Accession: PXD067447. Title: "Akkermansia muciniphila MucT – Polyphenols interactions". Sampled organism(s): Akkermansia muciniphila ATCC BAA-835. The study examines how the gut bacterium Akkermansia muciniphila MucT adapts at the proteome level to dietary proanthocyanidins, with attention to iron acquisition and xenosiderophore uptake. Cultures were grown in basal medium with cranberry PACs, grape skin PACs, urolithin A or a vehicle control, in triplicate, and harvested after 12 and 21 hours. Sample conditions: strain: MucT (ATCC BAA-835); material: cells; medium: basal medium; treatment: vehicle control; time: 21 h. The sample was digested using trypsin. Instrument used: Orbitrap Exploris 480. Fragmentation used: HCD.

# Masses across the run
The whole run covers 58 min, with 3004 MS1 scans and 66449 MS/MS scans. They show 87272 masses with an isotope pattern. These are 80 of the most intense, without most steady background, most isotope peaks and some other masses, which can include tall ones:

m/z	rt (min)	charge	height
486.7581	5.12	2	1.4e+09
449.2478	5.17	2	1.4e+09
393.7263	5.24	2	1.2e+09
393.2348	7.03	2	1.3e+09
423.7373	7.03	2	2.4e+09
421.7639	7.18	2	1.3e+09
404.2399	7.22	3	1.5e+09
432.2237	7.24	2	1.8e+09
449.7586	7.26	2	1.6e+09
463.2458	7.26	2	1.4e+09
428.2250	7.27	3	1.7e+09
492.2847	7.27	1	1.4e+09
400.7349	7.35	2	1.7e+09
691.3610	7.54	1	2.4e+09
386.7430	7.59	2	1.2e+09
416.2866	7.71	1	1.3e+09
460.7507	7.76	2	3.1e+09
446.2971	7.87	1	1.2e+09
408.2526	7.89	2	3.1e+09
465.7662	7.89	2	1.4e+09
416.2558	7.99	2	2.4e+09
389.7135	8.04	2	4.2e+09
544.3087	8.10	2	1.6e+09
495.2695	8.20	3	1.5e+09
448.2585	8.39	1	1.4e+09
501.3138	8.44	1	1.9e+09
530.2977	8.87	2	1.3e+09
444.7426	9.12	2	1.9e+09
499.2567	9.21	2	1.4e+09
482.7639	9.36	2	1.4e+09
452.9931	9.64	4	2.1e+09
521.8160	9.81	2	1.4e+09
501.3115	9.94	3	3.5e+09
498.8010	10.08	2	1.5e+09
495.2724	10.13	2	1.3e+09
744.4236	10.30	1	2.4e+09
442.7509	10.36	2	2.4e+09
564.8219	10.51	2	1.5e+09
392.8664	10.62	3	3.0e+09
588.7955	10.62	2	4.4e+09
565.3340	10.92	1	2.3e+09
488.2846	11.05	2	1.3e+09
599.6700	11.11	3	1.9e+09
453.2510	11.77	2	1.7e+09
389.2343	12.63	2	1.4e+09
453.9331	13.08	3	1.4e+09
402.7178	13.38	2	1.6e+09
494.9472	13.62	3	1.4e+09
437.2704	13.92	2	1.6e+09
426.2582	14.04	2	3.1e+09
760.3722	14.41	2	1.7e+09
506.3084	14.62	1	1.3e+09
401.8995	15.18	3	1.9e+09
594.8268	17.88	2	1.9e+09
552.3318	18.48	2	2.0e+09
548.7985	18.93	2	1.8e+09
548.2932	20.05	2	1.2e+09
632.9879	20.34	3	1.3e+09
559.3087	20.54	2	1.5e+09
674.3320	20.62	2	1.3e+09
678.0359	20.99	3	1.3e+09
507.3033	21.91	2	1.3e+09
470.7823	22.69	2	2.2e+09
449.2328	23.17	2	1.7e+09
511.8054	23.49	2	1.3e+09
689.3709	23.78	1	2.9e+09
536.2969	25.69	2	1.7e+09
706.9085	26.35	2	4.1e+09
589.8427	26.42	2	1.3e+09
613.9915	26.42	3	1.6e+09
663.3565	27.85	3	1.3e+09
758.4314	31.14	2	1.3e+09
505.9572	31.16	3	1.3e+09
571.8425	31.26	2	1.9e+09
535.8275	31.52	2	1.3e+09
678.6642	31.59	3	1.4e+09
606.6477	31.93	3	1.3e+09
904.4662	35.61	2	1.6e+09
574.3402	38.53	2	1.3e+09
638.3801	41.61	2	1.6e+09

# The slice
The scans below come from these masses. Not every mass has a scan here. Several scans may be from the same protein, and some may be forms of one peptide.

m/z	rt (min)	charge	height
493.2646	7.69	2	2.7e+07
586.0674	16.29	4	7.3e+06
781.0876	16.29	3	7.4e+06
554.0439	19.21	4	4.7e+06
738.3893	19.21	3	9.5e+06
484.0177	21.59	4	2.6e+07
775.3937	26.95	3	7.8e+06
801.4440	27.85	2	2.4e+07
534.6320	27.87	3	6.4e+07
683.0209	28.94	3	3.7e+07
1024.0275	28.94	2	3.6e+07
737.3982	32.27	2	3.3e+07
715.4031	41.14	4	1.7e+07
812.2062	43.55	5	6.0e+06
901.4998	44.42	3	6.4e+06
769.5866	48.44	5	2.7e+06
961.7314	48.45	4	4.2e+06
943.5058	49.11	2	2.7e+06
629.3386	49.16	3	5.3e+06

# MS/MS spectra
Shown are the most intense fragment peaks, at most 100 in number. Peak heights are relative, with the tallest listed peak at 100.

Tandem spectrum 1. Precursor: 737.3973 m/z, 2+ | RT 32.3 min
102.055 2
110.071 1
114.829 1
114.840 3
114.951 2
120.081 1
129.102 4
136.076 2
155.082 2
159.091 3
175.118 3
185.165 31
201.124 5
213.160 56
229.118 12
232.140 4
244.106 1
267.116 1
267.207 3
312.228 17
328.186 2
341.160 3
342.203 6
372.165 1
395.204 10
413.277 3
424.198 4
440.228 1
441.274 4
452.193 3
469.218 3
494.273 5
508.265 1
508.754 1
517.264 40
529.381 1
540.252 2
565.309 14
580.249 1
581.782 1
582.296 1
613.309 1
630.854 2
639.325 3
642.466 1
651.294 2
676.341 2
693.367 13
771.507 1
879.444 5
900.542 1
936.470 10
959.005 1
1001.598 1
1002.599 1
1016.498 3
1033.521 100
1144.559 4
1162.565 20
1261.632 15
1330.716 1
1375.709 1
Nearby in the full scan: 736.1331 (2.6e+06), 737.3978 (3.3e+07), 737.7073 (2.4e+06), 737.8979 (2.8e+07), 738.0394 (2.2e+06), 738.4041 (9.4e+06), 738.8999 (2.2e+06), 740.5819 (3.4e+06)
ID: VLVEPGWQAVYGR [confident, 99%]
Source protein: DNA topoisomerase (Amuc_0898, B2UQJ6)
Fragment assignments:
102.055,immonium E
136.076,immonium Y
155.082,int PG
159.091,immonium W
175.118,y1
185.165,a2
201.124,int VE-CO
213.160,b2
229.118,int VE
232.140,y2
244.106,int GW
312.228,b3
341.160,int PGW
342.203,int LVE
372.165,int GWQ
395.204,y3
413.277,a4
440.228,y7 2+
441.274,b4
469.218,int PGWQ
494.273,y4
508.754,y9-NH3 2+
517.264,y9 2+
565.309,y5
581.782,y10 2+
639.325,int PGWQAV
676.341,y6-NH3
693.367,y6
879.444,y7
936.470,y8
1016.498,y9-NH3
1033.521,y9
1144.559,y10-H2O
1162.565,y10
1261.632,y11
Probable second peptide in the scan: MYKDDQVAEETEEIILKR/3 at m/z 737.37, with y4 529.381, y5 642.466, y6 771.507, y8 1001.598, y11 1330.716

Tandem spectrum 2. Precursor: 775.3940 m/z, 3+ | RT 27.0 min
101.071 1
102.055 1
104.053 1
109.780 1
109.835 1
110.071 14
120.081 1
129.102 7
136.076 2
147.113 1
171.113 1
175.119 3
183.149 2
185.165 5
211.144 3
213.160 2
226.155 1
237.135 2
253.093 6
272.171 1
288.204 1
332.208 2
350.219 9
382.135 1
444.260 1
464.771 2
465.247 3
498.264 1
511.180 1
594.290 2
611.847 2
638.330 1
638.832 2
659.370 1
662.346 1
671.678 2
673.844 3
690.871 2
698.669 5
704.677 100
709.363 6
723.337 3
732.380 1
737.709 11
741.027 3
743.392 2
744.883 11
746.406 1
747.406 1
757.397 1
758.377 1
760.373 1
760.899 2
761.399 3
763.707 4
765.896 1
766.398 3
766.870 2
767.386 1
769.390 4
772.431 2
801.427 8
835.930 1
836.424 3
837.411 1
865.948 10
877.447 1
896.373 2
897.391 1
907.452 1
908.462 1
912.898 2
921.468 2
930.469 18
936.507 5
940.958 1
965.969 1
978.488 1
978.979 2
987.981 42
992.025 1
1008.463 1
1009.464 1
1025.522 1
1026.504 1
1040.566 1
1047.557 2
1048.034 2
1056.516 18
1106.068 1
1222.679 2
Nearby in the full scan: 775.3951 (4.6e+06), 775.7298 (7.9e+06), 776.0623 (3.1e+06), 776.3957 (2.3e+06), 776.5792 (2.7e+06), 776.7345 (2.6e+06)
ID: LVHDEELAAAMSERGLGTPATR [confident, 99%]
Source protein: DNA topoisomerase (Amuc_0898, B2UQJ6)
Fragment assignments:
102.055,immonium E
104.053,immonium M
110.071,immonium H
171.113,int GL
175.119,y1
185.165,a2
213.160,b2
237.135,int VH
253.093,int HD
332.208,b3-H2O
350.219,b3
382.135,int HDE
444.260,y4
464.771,y9 2+
465.247,b4
511.180,int HDEE
594.290,b5
638.330,y12 2+
638.832,y12 2+ M+1
673.844,y13 2+
704.677,y20 3+
709.363,y14 2+
723.337,b6
744.883,y15 2+
769.390,parent-H2O 3+
772.431,y8
801.427,y16 2+
836.424,b7
865.948,y17 2+
907.452,b8
921.468,y18-H2O 2+
930.469,y18 2+
940.958,b18 2+
978.488,b9
978.979,y19-H2O 2+
987.981,y19 2+
1056.516,y20 2+

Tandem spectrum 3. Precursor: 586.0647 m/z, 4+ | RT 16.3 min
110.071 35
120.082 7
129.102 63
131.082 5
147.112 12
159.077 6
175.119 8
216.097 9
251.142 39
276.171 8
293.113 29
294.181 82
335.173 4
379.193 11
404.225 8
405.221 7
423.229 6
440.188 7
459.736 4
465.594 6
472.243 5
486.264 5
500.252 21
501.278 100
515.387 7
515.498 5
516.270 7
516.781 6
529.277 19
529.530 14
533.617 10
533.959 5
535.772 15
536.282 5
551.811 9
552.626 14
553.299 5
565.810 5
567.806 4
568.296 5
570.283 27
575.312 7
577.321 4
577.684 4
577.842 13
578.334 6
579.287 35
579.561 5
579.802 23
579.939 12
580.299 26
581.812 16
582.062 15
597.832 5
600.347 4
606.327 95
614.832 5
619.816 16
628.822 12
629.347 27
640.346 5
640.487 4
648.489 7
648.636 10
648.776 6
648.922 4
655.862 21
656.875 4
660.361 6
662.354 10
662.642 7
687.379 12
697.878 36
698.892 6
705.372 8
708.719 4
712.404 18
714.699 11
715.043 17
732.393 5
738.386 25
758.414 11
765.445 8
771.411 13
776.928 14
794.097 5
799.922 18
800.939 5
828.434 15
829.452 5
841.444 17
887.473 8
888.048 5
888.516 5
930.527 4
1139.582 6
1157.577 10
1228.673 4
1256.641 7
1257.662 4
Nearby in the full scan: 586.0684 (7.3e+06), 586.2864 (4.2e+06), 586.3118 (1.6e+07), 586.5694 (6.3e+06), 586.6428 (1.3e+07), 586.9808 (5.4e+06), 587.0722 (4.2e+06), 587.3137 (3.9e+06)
ID: KAGTSSKEELVPVRDGEQAALR [fairly confident, 90%]
Source protein: DNA topoisomerase (Amuc_0898, B2UQJ6)
Fragment assignments:
175.119,y1
459.736,b9 2+
516.270,b10 2+
536.282,y20 4+
565.810,b11 2+
581.812,parent-NH3 4+
582.062,parent-NH3 4+ M+1
606.327,y11 2+
655.862,y12 2+
660.361,b7
687.379,y6
712.404,y13 2+
714.699,y20 3+
738.386,y21 3+
771.411,b8-H2O
776.928,y14 2+
841.444,y15 2+
Probable second peptide in the scan: TGGFHTRIEASVPAGTR/3 at m/z 586.31, with b2 159.077, b3 216.097, y4 404.225, y5 501.278, y6 600.347, y8 758.414, b12 1256.641

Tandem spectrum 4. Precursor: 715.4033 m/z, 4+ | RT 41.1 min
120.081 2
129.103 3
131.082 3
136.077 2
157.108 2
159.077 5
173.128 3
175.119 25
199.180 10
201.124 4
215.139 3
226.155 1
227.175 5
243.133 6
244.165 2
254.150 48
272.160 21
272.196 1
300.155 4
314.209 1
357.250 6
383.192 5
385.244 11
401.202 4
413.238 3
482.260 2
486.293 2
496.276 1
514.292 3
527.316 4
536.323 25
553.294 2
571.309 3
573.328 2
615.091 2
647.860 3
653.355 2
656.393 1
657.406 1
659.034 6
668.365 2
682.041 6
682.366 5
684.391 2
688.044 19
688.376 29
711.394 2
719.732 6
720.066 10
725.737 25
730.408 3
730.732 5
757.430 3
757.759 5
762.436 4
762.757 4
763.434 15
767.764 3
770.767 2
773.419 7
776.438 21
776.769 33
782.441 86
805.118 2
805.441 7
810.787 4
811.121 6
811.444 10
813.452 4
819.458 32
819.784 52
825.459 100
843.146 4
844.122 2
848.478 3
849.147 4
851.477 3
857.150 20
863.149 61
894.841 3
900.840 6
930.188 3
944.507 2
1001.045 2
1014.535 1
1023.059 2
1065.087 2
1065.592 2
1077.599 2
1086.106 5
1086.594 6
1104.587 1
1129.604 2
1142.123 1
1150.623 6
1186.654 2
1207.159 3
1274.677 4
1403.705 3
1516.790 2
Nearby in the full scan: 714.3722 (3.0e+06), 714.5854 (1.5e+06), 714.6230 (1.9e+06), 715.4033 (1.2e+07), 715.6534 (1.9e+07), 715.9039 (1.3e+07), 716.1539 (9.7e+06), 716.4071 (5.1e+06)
ID: ASIIEGLISQEYIVRDGRELLATRR [confident, 99%]
Source protein: DNA topoisomerase (Amuc_0898, B2UQJ6)
Fragment assignments:
131.082,a2
136.077,immonium Y
157.108,y1-H2O
159.077,b2
173.128,int SI-CO
175.119,y1
199.180,int II-CO
201.124,int SI
215.139,int IE-CO
227.175,int II
243.133,int IE
244.165,a3
254.150,b3-H2O
272.160,b3
300.155,int IEG
314.209,int SII
357.250,a4
385.244,b4
413.238,int IIEG
486.293,a5
496.276,b5-H2O
514.292,b5
527.316,y9-H2O 2+
536.323,y9 2+
553.294,b6-H2O
571.309,b6
573.328,y14 3+
659.034,y16 3+
684.391,b7
688.044,y17 3+
688.376,y17 3+ M+1
725.737,y18 3+
763.434,y19 3+
782.441,y20 3+
825.459,y21 3+
863.149,y22 3+
900.840,y23 3+
1001.045,b18 2+
1023.059,y17-NH3 2+
1186.654,y10

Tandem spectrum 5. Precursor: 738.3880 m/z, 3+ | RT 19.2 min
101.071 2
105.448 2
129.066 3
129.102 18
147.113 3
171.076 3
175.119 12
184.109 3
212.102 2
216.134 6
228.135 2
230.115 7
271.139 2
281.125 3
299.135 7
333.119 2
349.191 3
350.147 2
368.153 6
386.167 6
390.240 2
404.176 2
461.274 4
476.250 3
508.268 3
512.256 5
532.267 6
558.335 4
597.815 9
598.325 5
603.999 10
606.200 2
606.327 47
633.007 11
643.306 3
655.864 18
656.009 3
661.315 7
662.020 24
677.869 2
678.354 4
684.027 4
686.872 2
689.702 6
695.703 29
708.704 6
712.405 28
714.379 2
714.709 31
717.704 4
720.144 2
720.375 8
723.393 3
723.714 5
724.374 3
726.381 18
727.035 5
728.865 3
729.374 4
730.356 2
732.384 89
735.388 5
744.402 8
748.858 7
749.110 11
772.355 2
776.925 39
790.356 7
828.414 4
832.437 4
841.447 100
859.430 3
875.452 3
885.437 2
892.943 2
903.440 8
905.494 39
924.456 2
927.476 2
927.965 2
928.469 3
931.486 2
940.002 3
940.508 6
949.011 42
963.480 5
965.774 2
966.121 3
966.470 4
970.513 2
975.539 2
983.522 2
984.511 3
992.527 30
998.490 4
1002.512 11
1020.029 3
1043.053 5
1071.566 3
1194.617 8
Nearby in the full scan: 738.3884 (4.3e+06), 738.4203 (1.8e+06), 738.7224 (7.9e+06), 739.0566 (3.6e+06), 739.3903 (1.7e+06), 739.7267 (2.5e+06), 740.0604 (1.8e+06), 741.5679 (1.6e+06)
Against scan 3, this peptide measures about 128.09 Da lighter. Recurring here: scan 3's y1, y11 2+, y12 2+, y13 2+, y14 2+, y15 2+ and y20 3+. Moved by the same mass, divided by the ion's charge: scan 3's b7 to 532.267 (b6 here), y21 3+ to 695.703 (y19 3+ here).
ID: AGTSSKEELVPVRDGEQAALR [confident, 99%]
Source protein: DNA topoisomerase (Amuc_0898, B2UQJ6)
Fragment assignments:
101.071,a2
129.066,b2
175.119,y1
212.102,b3-H2O
216.134,int SK
230.115,b3
271.139,int QAA
299.135,b4-H2O
386.167,b5-H2O
404.176,b5
508.268,y9 2+
532.267,b6
558.335,y5
597.815,y11-NH3 2+
606.327,y11 2+
643.306,b7-H2O
655.864,y12 2+
661.315,b7
662.020,y18 3+
677.869,b13 2+
695.703,y19 3+
712.405,y13 2+
714.709,y20 3+
726.381,y7-H2O
732.384,parent-H2O 3+
735.388,b14 2+
744.402,y7
772.355,b8-H2O
776.925,y14 2+
790.356,b8
828.414,b16 2+
832.437,y15-H2O 2+
841.447,y15 2+
859.430,y8
875.452,a9
885.437,b9-H2O
903.440,b9
905.494,y16 2+
927.965,b18 2+
928.469,b18 2+ M+1
940.002,y17-H2O 2+
940.508,y17-NH3 2+
949.011,y17 2+
963.480,b19 2+
983.522,y18-H2O 2+
984.511,b10-H2O
992.527,y18 2+
998.490,y9-NH3
1002.512,b10
1020.029,b20 2+
1043.053,y19 2+
1071.566,y20 2+
1194.617,y11-NH3

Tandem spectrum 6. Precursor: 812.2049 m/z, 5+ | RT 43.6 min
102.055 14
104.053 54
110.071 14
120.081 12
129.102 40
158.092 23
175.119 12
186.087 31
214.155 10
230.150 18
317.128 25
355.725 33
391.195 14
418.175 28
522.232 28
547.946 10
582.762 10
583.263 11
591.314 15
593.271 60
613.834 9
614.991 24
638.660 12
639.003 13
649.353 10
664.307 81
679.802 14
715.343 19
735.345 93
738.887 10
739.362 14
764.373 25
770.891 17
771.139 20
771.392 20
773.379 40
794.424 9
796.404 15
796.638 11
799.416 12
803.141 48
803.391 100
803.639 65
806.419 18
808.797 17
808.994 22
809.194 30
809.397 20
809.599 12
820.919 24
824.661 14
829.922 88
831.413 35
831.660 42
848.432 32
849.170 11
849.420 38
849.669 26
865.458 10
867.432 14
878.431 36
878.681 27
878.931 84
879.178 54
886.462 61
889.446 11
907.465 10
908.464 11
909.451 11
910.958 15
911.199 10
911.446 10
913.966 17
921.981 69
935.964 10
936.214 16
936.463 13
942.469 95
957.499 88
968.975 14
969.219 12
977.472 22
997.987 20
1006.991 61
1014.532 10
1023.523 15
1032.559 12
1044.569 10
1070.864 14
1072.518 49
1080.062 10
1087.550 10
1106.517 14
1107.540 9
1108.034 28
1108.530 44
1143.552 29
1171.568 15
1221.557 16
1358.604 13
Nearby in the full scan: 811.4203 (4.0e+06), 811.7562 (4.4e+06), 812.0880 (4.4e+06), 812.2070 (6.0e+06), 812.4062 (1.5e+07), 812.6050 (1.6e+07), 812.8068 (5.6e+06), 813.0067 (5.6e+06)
ID: NAMTKPPARYNEATLLAAMEGAGKLVHDEELAAAMSER [confident, 99%]
Source protein: DNA topoisomerase (Amuc_0898, B2UQJ6)
Fragment assignments:
102.055,immonium E
104.053,immonium M
110.071,immonium H
158.092,a2
175.119,y1
186.087,b2
230.150,int TK
317.128,b3
391.195,y3
418.175,b4
522.232,y4
591.314,b16 3+
593.271,y5
614.991,b17 3+
664.307,y6
679.802,y12 2+
715.343,y20 3+
735.345,y7
764.373,b14-H2O 2+
773.379,b14 2+
808.797,parent-NH3 5+
808.994,parent-NH3 5+ M+1
809.194,parent-NH3 5+ M+2
809.397,parent-NH3 5+ M+3
820.919,b15-H2O 2+
829.922,b15 2+
831.413,y8-NH3
848.432,y8
878.431,y16 2+
886.462,b16 2+
913.966,y17 2+
921.981,b17 2+
942.469,y18 2+
957.499,b18 2+
977.472,y9
997.987,y19-H2O 2+
1006.991,y19 2+
1072.518,y20 2+
1087.550,b20 2+
1106.517,y10
1107.540,b21-NH3 2+
1108.034,y21 2+
1108.530,y21 2+ M+1
1143.552,y22 2+
1171.568,b23-NH3 2+
1221.557,y11
1358.604,y12

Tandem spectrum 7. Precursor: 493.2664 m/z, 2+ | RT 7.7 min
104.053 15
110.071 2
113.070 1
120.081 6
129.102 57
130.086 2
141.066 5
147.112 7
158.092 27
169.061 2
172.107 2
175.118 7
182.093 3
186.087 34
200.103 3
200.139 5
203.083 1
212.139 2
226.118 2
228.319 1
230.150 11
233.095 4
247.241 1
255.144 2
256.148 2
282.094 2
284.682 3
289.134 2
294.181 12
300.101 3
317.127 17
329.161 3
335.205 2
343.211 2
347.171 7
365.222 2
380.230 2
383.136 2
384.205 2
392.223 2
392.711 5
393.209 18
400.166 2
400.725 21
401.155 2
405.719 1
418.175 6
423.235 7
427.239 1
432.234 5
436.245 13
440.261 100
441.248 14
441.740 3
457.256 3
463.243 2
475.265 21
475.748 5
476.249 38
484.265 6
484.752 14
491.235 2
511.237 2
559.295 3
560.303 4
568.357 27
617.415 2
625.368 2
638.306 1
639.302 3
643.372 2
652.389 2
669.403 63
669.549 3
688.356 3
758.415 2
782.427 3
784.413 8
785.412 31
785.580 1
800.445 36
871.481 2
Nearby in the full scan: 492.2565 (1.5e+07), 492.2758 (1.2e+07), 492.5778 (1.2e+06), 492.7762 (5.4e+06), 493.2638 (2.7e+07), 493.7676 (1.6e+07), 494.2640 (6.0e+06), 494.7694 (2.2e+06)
Against scan 6, this peptide measures about 3071.47 Da lighter. Recurring here: scan 6's b2, b3, b4 and y1.
ID: NAMTKPPAR [confident, 99%]
Source protein: DNA topoisomerase (Amuc_0898, B2UQJ6)
Fragment assignments:
104.053,immonium M
158.092,a2
169.061,b2-NH3
175.118,y1
186.087,b2
203.083,int AM
212.139,int TK-H2O
230.150,int TK
233.095,int MT
284.682,y5 2+
289.134,a3
300.101,b3-NH3
317.127,b3
335.205,y6 2+
343.211,y3
400.166,b4-H2O
400.725,y7 2+
418.175,b4
423.235,y4-NH3
427.239,y8-H2O 2+
436.245,y8 2+
440.261,y4
484.265,parent-H2O 2+
484.752,parent-NH3 2+
568.357,y5
669.403,y6
782.427,y7-H2O
800.445,y7
871.481,y8

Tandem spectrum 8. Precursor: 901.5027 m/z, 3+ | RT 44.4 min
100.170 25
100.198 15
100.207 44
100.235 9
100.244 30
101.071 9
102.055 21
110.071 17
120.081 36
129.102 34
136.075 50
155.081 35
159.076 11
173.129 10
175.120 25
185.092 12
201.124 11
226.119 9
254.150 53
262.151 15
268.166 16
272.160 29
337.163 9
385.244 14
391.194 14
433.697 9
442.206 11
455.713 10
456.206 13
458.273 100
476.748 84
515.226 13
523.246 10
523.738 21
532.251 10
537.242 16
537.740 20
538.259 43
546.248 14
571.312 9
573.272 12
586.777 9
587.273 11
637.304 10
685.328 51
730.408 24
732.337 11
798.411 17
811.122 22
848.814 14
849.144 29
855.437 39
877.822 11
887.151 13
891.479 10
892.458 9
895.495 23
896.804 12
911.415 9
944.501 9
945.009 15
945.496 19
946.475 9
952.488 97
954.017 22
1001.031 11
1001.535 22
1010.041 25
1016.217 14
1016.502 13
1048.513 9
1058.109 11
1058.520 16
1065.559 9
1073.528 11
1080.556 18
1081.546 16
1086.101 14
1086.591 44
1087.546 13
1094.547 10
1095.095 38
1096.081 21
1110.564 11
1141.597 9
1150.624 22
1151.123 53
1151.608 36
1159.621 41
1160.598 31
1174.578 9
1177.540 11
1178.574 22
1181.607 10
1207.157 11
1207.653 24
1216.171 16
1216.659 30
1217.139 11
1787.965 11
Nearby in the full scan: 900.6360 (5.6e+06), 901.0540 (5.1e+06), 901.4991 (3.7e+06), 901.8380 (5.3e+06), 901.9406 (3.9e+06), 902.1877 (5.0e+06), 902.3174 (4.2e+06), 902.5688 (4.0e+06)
Relative to scan 4, the neutral mass is about 156.10 Da lighter. The peaks in common include that scan's b2, b3, b4, b6, b18 2+ and y1. Shifted by that mass, divided by the ion's charge: scan 4's y9 2+ to 458.273 (y8 2+ here), y23 3+ to 848.814 (y22 3+ here).
ID: ASIIEGLISQEYIVRDGRELLATR [fairly confident, 90%]
Source protein: DNA topoisomerase (Amuc_0898, B2UQJ6)
Fragment assignments:
101.071,immonium Q
102.055,immonium E
136.075,immonium Y
159.076,b2
175.120,y1
254.150,b3-H2O
272.160,b3
385.244,b4
458.273,y8 2+
571.312,b6
848.814,y22 3+
849.144,y22 3+ M+1
877.822,y23 3+
895.495,parent-H2O 3+
944.501,y16-H2O 2+
945.009,y16-NH3 2+
1001.031,b18 2+
1001.535,y17-NH3 2+
1010.041,y17 2+
1065.559,b19 2+
1086.101,y19-H2O 2+
1086.591,y19-NH3 2+
1095.095,y19 2+
1141.597,b11
1150.624,y20-H2O 2+
1151.123,y20-NH3 2+
1159.621,y20 2+
1207.157,y21-H2O 2+
1207.653,y21-NH3 2+
1216.171,y21 2+
1787.965,b16

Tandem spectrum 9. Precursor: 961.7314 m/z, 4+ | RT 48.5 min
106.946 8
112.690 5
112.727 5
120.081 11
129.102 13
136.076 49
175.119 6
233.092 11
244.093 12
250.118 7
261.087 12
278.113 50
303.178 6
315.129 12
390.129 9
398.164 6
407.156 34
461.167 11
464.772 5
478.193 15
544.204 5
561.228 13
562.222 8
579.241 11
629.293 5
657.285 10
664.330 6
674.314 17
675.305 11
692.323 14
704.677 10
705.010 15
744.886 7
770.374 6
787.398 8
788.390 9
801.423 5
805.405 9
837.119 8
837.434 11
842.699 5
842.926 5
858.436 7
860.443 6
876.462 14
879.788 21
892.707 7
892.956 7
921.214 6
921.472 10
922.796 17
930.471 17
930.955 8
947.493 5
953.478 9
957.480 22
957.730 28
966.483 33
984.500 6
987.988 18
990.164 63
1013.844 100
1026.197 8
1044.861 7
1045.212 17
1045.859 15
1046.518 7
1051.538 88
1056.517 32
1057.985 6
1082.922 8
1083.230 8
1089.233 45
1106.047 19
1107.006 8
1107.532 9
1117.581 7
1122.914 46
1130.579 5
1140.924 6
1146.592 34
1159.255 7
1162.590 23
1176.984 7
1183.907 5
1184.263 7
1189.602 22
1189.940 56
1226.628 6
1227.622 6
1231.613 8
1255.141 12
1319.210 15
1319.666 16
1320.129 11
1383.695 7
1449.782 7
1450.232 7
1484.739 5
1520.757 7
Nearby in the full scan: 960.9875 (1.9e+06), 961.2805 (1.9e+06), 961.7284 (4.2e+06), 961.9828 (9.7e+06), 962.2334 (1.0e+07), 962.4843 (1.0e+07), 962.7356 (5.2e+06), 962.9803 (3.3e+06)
Against scan 2, this peptide measures about 1519.74 Da heavier. The peaks in common include scan 2's y1, y9 2+, y15 2+, y16 2+, y18 2+, y19 2+, y20 2+ and y20 3+.
ID: YNEATLLAAMEGAGKLVHDEELAAAMSERGLGTPATR [confident, 99%]
Source protein: DNA topoisomerase (Amuc_0898, B2UQJ6)
Fragment assignments:
136.076,immonium Y
175.119,y1
244.093,int NE
250.118,a2
261.087,b2-NH3
278.113,b2
315.129,int NEA
390.129,b3-NH3
407.156,b3
461.167,b4-NH3
464.772,y9 2+
478.193,b4
561.228,b5-H2O
562.222,b5-NH3
579.241,b5
664.330,a6
674.314,b6-H2O
675.305,b6-NH3
692.323,b6
704.677,y20 3+
705.010,y20 3+ M+1
744.886,y15 2+
787.398,b7-H2O
788.390,b7-NH3
801.423,y16 2+
805.405,b7
858.436,b8-H2O
876.462,b8
879.788,y26 3+
921.472,y18-H2O 2+
922.796,y27 3+
930.471,y18 2+
947.493,b9
957.480,parent-NH3 4+
957.730,parent-NH3 4+ M+1
966.483,y28 3+
987.988,y19 2+
990.164,y29 3+
1013.844,y30 3+
1051.538,y31 3+
1056.517,y20 2+
1089.233,y32 3+
1106.047,y21 2+
1122.914,y33 3+
1146.592,y34 3+
1162.590,y22 2+
1189.602,y35 3+
1189.940,y35 3+ M+1
1226.628,y23 2+
1227.622,y36 3+
1255.141,y24 2+
1383.695,y27 2+
1484.739,y29 2+
1520.757,b15

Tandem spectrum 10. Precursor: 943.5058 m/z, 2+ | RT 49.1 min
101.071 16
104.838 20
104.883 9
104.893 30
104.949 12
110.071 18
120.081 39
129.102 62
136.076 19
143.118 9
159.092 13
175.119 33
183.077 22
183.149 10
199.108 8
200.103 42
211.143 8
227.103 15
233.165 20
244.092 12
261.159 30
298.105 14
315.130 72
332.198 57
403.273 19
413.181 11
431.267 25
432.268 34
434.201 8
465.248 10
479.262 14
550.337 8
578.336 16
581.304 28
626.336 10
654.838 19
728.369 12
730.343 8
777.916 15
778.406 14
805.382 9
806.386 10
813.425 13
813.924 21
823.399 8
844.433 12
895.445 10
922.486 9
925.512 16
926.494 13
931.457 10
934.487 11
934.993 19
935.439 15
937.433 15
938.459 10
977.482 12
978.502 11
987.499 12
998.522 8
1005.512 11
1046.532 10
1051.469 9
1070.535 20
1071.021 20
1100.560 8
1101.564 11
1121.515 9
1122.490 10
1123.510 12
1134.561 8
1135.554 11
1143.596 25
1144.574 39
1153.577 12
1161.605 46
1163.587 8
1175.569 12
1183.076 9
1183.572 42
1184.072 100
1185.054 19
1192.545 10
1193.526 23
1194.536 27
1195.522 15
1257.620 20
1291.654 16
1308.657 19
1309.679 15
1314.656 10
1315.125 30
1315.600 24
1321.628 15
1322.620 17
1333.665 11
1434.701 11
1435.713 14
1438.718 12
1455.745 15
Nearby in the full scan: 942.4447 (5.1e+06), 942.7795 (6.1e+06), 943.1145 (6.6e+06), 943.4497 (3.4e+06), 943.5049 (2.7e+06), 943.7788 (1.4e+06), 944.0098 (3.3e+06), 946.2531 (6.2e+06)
ID: FLAVFFPAAVFEDTRR [confident, 99%]
Source protein: DNA topoisomerase (Amuc_0898, B2UQJ6)
Fragment assignments:
120.081,immonium F
175.119,y1
233.165,a2
261.159,b2
332.198,b3
403.273,a4
431.267,b4
432.268,y3
465.248,int AVFF
550.337,a5
578.336,b5
581.304,y10 2+
654.838,y11 2+
728.369,y12 2+
777.916,y13 2+
805.382,y6-H2O
806.386,y6-NH3
813.425,y14 2+
813.924,y14 2+ M+1
823.399,y6
922.486,y7
934.487,parent-H2O 2+
934.993,parent-NH3 2+
1046.532,y9-H2O
1143.596,y10-H2O
1144.574,y10-NH3
1161.605,y10
1291.654,y11-NH3
1308.657,y11
1438.718,y12-NH3
1455.745,y12

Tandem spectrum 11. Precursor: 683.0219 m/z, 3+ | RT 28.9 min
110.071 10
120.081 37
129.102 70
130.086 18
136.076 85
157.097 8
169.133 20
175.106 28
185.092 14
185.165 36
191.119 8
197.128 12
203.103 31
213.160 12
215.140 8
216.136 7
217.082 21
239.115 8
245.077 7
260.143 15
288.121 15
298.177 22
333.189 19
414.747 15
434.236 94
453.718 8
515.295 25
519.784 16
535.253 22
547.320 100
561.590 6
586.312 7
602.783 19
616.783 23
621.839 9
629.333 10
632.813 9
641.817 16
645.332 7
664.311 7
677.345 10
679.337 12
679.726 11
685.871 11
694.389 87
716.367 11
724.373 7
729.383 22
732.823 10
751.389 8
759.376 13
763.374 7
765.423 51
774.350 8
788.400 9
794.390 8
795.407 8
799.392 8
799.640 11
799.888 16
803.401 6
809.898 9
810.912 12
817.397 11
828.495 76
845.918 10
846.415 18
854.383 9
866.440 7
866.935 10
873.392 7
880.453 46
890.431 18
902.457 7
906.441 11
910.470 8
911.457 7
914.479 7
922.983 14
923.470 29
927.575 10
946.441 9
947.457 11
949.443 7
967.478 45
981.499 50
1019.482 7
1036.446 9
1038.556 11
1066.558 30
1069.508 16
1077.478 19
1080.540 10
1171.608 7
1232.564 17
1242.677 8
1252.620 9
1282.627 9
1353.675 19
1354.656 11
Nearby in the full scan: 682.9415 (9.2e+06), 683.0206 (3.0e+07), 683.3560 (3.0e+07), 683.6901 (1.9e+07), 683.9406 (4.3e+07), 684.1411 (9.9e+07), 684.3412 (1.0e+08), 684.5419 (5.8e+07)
ID: TTLITHQDGVTDAFLTTGR [confident, 99%]
Source protein: DNA topoisomerase (Amuc_0898, B2UQJ6)
Fragment assignments:
110.071,immonium H
120.081,immonium F
129.102,int GV-CO
157.097,int GV
175.106,a2
185.092,b2-H2O
197.128,int TL-H2O
203.103,b2
215.140,int TL
217.082,int TD
239.115,int TH
288.121,int TDA
298.177,b3-H2O
333.189,y3
434.236,y4
547.320,y5
632.813,b12-H2O 2+
641.817,b12 2+
677.345,b13 2+
694.389,y6
759.376,y14 2+
765.423,y7
809.898,y15 2+
866.440,y16 2+
866.935,y16 2+ M+1
880.453,y8
910.470,b8
914.479,y17-NH3 2+
922.983,y17 2+
967.478,b9
981.499,y9
1038.556,a10
1066.558,b10
1252.620,y12
1282.627,b12
1353.675,b13

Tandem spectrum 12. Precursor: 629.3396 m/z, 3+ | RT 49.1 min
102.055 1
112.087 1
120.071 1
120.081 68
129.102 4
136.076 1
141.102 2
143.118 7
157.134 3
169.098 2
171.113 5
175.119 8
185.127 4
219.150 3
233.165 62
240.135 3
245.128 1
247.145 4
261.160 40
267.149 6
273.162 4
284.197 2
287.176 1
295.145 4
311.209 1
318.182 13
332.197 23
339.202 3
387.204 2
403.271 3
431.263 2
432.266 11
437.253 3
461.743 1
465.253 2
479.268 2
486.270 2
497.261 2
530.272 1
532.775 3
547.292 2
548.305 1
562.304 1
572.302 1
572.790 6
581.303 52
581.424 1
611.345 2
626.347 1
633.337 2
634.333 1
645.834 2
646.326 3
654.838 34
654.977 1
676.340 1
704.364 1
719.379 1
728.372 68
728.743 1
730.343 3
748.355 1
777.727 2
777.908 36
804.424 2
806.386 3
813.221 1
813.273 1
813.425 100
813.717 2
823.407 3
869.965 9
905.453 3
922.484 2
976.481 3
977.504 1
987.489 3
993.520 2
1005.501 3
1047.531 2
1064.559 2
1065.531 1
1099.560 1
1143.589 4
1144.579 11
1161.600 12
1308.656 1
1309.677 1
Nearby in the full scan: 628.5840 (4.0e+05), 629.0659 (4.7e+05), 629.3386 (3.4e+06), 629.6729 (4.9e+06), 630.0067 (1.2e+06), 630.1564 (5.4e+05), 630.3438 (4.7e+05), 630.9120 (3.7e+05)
Same neutral mass as scan 10, at another charge and at about the same time. Shared peaks include scan 10's y7, y10, y10 2+, y11, y11 2+, y12 2+, y13 2+ and y14 2+.
ID: FLAVFFPAAVFEDTRR [confident, 99%]
Source protein: DNA topoisomerase (Amuc_0898, B2UQJ6)
Fragment assignments:
102.055,immonium E
112.087,immonium R-NH3
120.081,immonium F
141.102,int PA-CO
143.118,int AV-CO
157.134,int LA-CO
169.098,int PA
171.113,int AV
175.119,y1
185.127,int LA
219.150,int VF-CO
233.165,a2
240.135,int PAA
245.128,int FP
247.145,int VF
261.160,b2
267.149,int FF-CO
284.197,int LAV
295.145,int FF
318.182,int AVF
332.197,b3
339.202,int PAAV
387.204,int FPAA
403.271,a4
431.263,b4
432.266,y3
461.743,y7 2+
465.253,int AVFF
486.270,int PAAVF
497.261,y8 2+
530.272,y4-NH3
532.775,y9 2+
547.292,y4
572.302,y10-H2O 2+
572.790,y10-NH3 2+
581.303,y10 2+
645.834,y11-H2O 2+
646.326,y11-NH3 2+
654.838,y11 2+
676.340,y5
719.379,y12-H2O 2+
728.372,y12 2+
777.908,y13 2+
804.424,y14-H2O 2+
806.386,y6-NH3
813.425,y14 2+
823.407,y6
869.965,y15 2+
905.453,y7-NH3
922.484,y7
976.481,y8-NH3
993.520,y8
1047.531,y9-NH3
1064.559,y9
1143.589,y10-H2O
1144.579,y10-NH3
1161.600,y10
1308.656,y11

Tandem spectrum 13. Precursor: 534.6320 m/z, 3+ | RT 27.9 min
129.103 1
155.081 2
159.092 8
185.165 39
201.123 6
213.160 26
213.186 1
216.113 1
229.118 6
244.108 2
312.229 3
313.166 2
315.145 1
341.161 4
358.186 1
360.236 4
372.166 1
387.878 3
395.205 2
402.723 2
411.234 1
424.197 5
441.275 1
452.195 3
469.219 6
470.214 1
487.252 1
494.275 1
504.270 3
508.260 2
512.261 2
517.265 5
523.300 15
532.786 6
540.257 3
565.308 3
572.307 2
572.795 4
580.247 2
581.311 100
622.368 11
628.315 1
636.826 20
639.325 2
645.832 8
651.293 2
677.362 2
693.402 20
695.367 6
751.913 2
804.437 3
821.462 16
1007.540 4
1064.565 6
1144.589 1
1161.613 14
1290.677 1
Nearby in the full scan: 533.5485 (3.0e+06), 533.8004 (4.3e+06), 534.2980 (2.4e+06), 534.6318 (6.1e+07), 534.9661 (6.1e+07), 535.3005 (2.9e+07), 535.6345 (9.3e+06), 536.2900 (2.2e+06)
Relative to scan 1, this peptide measures about 128.09 Da heavier. The peaks in common include scan 1's b2, b3 and b4. Moved by the same mass: that scan's y2 to 360.236 (y3 here), y3 to 523.300 (y4 here), y4 to 622.368 (y5 here), y5 to 693.402 (y6 here), y6 to 821.462 (y7 here).
ID: VLVEPGWQAVYGRK [confident, 99%]
Source protein: DNA topoisomerase (Amuc_0898, B2UQJ6)
Fragment assignments:
129.103,y1-H2O
155.081,int PG
159.092,immonium W
185.165,a2
201.123,int VE-CO
213.160,b2
216.113,int GW-CO
229.118,int VE
244.108,int GW
312.229,b3
315.145,int WQ
341.161,int PGW
360.236,y3
372.166,int GWQ
402.723,y7-NH3 2+
411.234,y7 2+
441.275,b4
469.219,int PGWQ
504.270,y8 2+
523.300,y4
532.786,y9 2+
540.257,int PGWQA
572.795,y10-NH3 2+
581.311,y10 2+
622.368,y5
636.826,y11-H2O 2+
639.325,int PGWQAV
645.832,y11 2+
693.402,y6
695.367,y12 2+
751.913,y13 2+
804.437,y7-NH3
821.462,y7
1007.540,y8
1064.565,y9
1144.589,y10-NH3
1161.613,y10

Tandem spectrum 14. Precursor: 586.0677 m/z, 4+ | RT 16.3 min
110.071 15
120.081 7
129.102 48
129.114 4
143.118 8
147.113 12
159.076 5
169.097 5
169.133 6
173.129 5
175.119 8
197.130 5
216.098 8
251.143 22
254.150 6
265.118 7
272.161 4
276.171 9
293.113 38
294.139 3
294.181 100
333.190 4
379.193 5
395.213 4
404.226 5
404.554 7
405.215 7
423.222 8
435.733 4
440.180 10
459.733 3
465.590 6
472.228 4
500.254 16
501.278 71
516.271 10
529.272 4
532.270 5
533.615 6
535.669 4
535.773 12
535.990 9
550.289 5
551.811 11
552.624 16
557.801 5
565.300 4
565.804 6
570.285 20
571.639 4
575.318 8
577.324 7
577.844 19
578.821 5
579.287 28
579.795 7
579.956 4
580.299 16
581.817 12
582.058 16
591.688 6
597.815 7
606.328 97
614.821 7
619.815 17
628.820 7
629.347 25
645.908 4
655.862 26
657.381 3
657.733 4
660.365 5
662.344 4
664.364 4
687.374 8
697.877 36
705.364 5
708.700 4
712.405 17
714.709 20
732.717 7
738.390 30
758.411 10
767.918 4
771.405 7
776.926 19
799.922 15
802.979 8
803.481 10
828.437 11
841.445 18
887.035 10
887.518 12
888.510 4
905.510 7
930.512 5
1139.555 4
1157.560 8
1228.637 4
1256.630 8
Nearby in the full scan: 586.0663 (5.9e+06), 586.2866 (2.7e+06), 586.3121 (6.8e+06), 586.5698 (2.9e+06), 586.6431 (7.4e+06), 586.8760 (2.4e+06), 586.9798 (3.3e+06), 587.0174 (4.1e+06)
Same precursor as scan 3 and at about the same time. The peaks in common include scan 3's y6, y11 2+, y12 2+, y13 2+, y14 2+, y15 2+, y20 3+ and y21 3+.
ID: KAGTSSKEELVPVRDGEQAALR [confident, 99%]
Source protein: DNA topoisomerase (Amuc_0898, B2UQJ6)
Fragment assignments:
120.081,b3-H2O 2+
129.114,immonium R
175.119,y1
395.213,b8 2+
404.554,y11 3+
459.733,b9 2+
516.271,b10 2+
532.270,b6
557.801,y10 2+
565.804,b11 2+
581.817,parent-NH3 4+
597.815,y11-NH3 2+
606.328,y11 2+
655.862,y12 2+
660.365,b7
687.374,y6
712.405,y13 2+
714.709,y20 3+
738.390,y21 3+
767.918,y14-H2O 2+
771.405,b8-H2O
776.926,y14 2+
841.445,y15 2+
Probable second peptide in the scan: TGGFHTRIEASVPAGTR/3 at m/z 586.31, with b2 159.076, b3 216.098, y3 333.190, y4 404.226, y5 501.278, y8 758.411, b12 1256.630

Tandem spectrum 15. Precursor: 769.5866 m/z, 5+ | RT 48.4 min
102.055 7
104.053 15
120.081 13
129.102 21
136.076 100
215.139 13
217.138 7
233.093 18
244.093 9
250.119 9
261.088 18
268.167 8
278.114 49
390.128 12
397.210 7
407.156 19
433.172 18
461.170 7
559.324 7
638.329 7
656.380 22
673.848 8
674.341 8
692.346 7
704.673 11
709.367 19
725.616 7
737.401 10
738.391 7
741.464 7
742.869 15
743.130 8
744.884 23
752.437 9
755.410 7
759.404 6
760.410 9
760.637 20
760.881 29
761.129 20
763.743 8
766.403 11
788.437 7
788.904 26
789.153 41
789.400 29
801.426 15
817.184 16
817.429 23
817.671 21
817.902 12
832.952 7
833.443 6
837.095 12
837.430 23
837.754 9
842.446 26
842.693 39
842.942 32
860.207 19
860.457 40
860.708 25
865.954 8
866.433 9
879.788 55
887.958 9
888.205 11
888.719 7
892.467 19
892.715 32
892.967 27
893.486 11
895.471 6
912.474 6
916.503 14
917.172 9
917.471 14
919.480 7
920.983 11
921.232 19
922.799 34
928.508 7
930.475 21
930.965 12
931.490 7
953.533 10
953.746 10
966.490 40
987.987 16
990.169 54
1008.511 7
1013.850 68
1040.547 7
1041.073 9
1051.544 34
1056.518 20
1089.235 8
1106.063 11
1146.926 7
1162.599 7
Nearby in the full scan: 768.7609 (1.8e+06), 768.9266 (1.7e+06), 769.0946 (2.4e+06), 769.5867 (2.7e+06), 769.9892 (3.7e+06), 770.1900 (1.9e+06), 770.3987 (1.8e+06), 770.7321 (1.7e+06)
Same neutral mass as scan 9, in a different charge state and at about the same time. Recurring here: scan 9's y22 2+, y26 3+, y27 3+, y28 3+, y29 3+, y30 3+, y31 3+ and y32 3+.
ID: YNEATLLAAMEGAGKLVHDEELAAAMSERGLGTPATR [confident, 99%]
Source protein: DNA topoisomerase (Amuc_0898, B2UQJ6)
Fragment assignments:
102.055,immonium E
104.053,immonium M
136.076,immonium Y
215.139,int TL
244.093,int NE
250.119,a2
261.088,b2-NH3
278.114,b2
390.128,b3-NH3
407.156,b3
461.170,b4-NH3
638.329,y12 2+
673.848,y13 2+
704.673,y20 3+
709.367,y14 2+
744.884,y15 2+
755.410,y8-NH3
760.881,b15 2+
801.426,y16 2+
817.429,b16 2+
837.095,y24 3+
837.430,y24 3+ M+1
865.954,y17 2+
879.788,y26 3+
922.799,y27 3+
930.475,y18 2+
966.490,y28 3+
987.987,y19 2+
990.169,y29 3+
1013.850,y30 3+
1040.547,y10-NH3
1051.544,y31 3+
1056.518,y20 2+
1089.235,y32 3+
1106.063,y21 2+
1162.599,y22 2+

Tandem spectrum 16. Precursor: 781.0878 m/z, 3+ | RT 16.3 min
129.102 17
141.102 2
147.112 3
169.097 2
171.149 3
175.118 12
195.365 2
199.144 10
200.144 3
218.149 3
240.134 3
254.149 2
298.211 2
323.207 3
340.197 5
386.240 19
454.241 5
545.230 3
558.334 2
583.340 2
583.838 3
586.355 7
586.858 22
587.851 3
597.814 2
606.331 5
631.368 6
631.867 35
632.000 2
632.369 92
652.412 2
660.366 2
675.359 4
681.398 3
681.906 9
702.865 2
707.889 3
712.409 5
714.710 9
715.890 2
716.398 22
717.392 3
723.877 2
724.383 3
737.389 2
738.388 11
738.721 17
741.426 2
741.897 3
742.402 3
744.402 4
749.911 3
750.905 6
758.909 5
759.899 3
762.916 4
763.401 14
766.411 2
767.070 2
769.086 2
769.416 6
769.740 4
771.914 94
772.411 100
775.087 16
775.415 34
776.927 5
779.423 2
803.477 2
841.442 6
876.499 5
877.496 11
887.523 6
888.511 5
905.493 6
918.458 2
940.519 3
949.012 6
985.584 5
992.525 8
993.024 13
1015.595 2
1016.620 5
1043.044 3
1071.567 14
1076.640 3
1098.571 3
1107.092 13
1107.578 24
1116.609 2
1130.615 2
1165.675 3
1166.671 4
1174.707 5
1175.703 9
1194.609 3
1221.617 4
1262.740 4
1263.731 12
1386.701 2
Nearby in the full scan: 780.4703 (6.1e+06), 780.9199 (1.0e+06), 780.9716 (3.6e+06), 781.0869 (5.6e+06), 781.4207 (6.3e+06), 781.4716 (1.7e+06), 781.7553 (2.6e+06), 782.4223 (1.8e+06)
The same neutral mass as scan 14, in a different charge state and at about the same time. Shared peaks include that scan's b7, y1, y11 2+, y13 2+, y14 2+, y15 2+, y20 3+ and y21 3+.
ID: KAGTSSKEELVPVRDGEQAALR [confident, 99%]
Source protein: DNA topoisomerase (Amuc_0898, B2UQJ6)
Fragment assignments:
175.118,y1
240.134,b3-NH3
340.197,b4-H2O
558.334,y5
597.814,y11-NH3 2+
606.331,y11 2+
632.369,a7
660.366,b7
712.409,y13 2+
714.710,y20 3+
738.388,y21 3+
738.721,y21 3+ M+1
744.402,y7
775.087,parent-H2O 3+
775.415,parent-NH3 3+
776.927,y14 2+
841.442,y15 2+
905.493,y16 2+
918.458,b9
949.012,y17 2+
992.525,y18 2+
993.024,y18 2+ M+1
1043.044,y19 2+
1071.567,y20 2+
1098.571,y21-NH3 2+
1107.092,y21 2+
1130.615,b11
1194.609,y11-NH3
Probable second peptide in the scan: NPKNPDQDVPIPAR/2 at m/z 780.91, with b4 454.241, y6 652.412, y10 1107.578, y11 1221.617, b13 1386.701

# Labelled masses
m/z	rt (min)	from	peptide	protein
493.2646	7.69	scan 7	NAMTKPPAR	DNA topoisomerase (B2UQJ6)
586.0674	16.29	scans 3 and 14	KAGTSSKEELVPVRDGEQAALR	DNA topoisomerase (B2UQJ6)
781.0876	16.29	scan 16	KAGTSSKEELVPVRDGEQAALR	DNA topoisomerase (B2UQJ6)
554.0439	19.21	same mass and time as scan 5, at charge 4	AGTSSKEELVPVRDGEQAALR	DNA topoisomerase (B2UQJ6)
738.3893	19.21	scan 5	AGTSSKEELVPVRDGEQAALR	DNA topoisomerase (B2UQJ6)
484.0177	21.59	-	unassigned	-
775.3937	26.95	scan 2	LVHDEELAAAMSERGLGTPATR	DNA topoisomerase (B2UQJ6)
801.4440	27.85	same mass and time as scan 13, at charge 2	VLVEPGWQAVYGRK	DNA topoisomerase (B2UQJ6)
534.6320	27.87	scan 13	VLVEPGWQAVYGRK	DNA topoisomerase (B2UQJ6)
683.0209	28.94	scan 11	TTLITHQDGVTDAFLTTGR	DNA topoisomerase (B2UQJ6)
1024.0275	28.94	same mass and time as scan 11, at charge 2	TTLITHQDGVTDAFLTTGR	DNA topoisomerase (B2UQJ6)
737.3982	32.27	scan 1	VLVEPGWQAVYGR	DNA topoisomerase (B2UQJ6)
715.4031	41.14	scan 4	ASIIEGLISQEYIVRDGRELLATRR	DNA topoisomerase (B2UQJ6)
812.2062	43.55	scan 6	NAMTKPPARYNEATLLAAMEGAGKLVHDEELAAAMSER	DNA topoisomerase (B2UQJ6)
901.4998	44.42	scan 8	ASIIEGLISQEYIVRDGRELLATR	DNA topoisomerase (B2UQJ6)
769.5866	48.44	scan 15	YNEATLLAAMEGAGKLVHDEELAAAMSERGLGTPATR	DNA topoisomerase (B2UQJ6)
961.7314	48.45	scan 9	YNEATLLAAMEGAGKLVHDEELAAAMSERGLGTPATR	DNA topoisomerase (B2UQJ6)
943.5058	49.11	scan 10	FLAVFFPAAVFEDTRR	DNA topoisomerase (B2UQJ6)
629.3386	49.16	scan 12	FLAVFFPAAVFEDTRR	DNA topoisomerase (B2UQJ6)

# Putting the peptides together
- Scans 1, 2, 3, 4, 5, 6, 7, 8, 9, 10, 11, 12, 13, 14, 15 and 16: 12 peptides of DNA topoisomerase (Amuc_0898, B2UQJ6). These scans cover residues 416-485 and 491-561 of its 869 residues.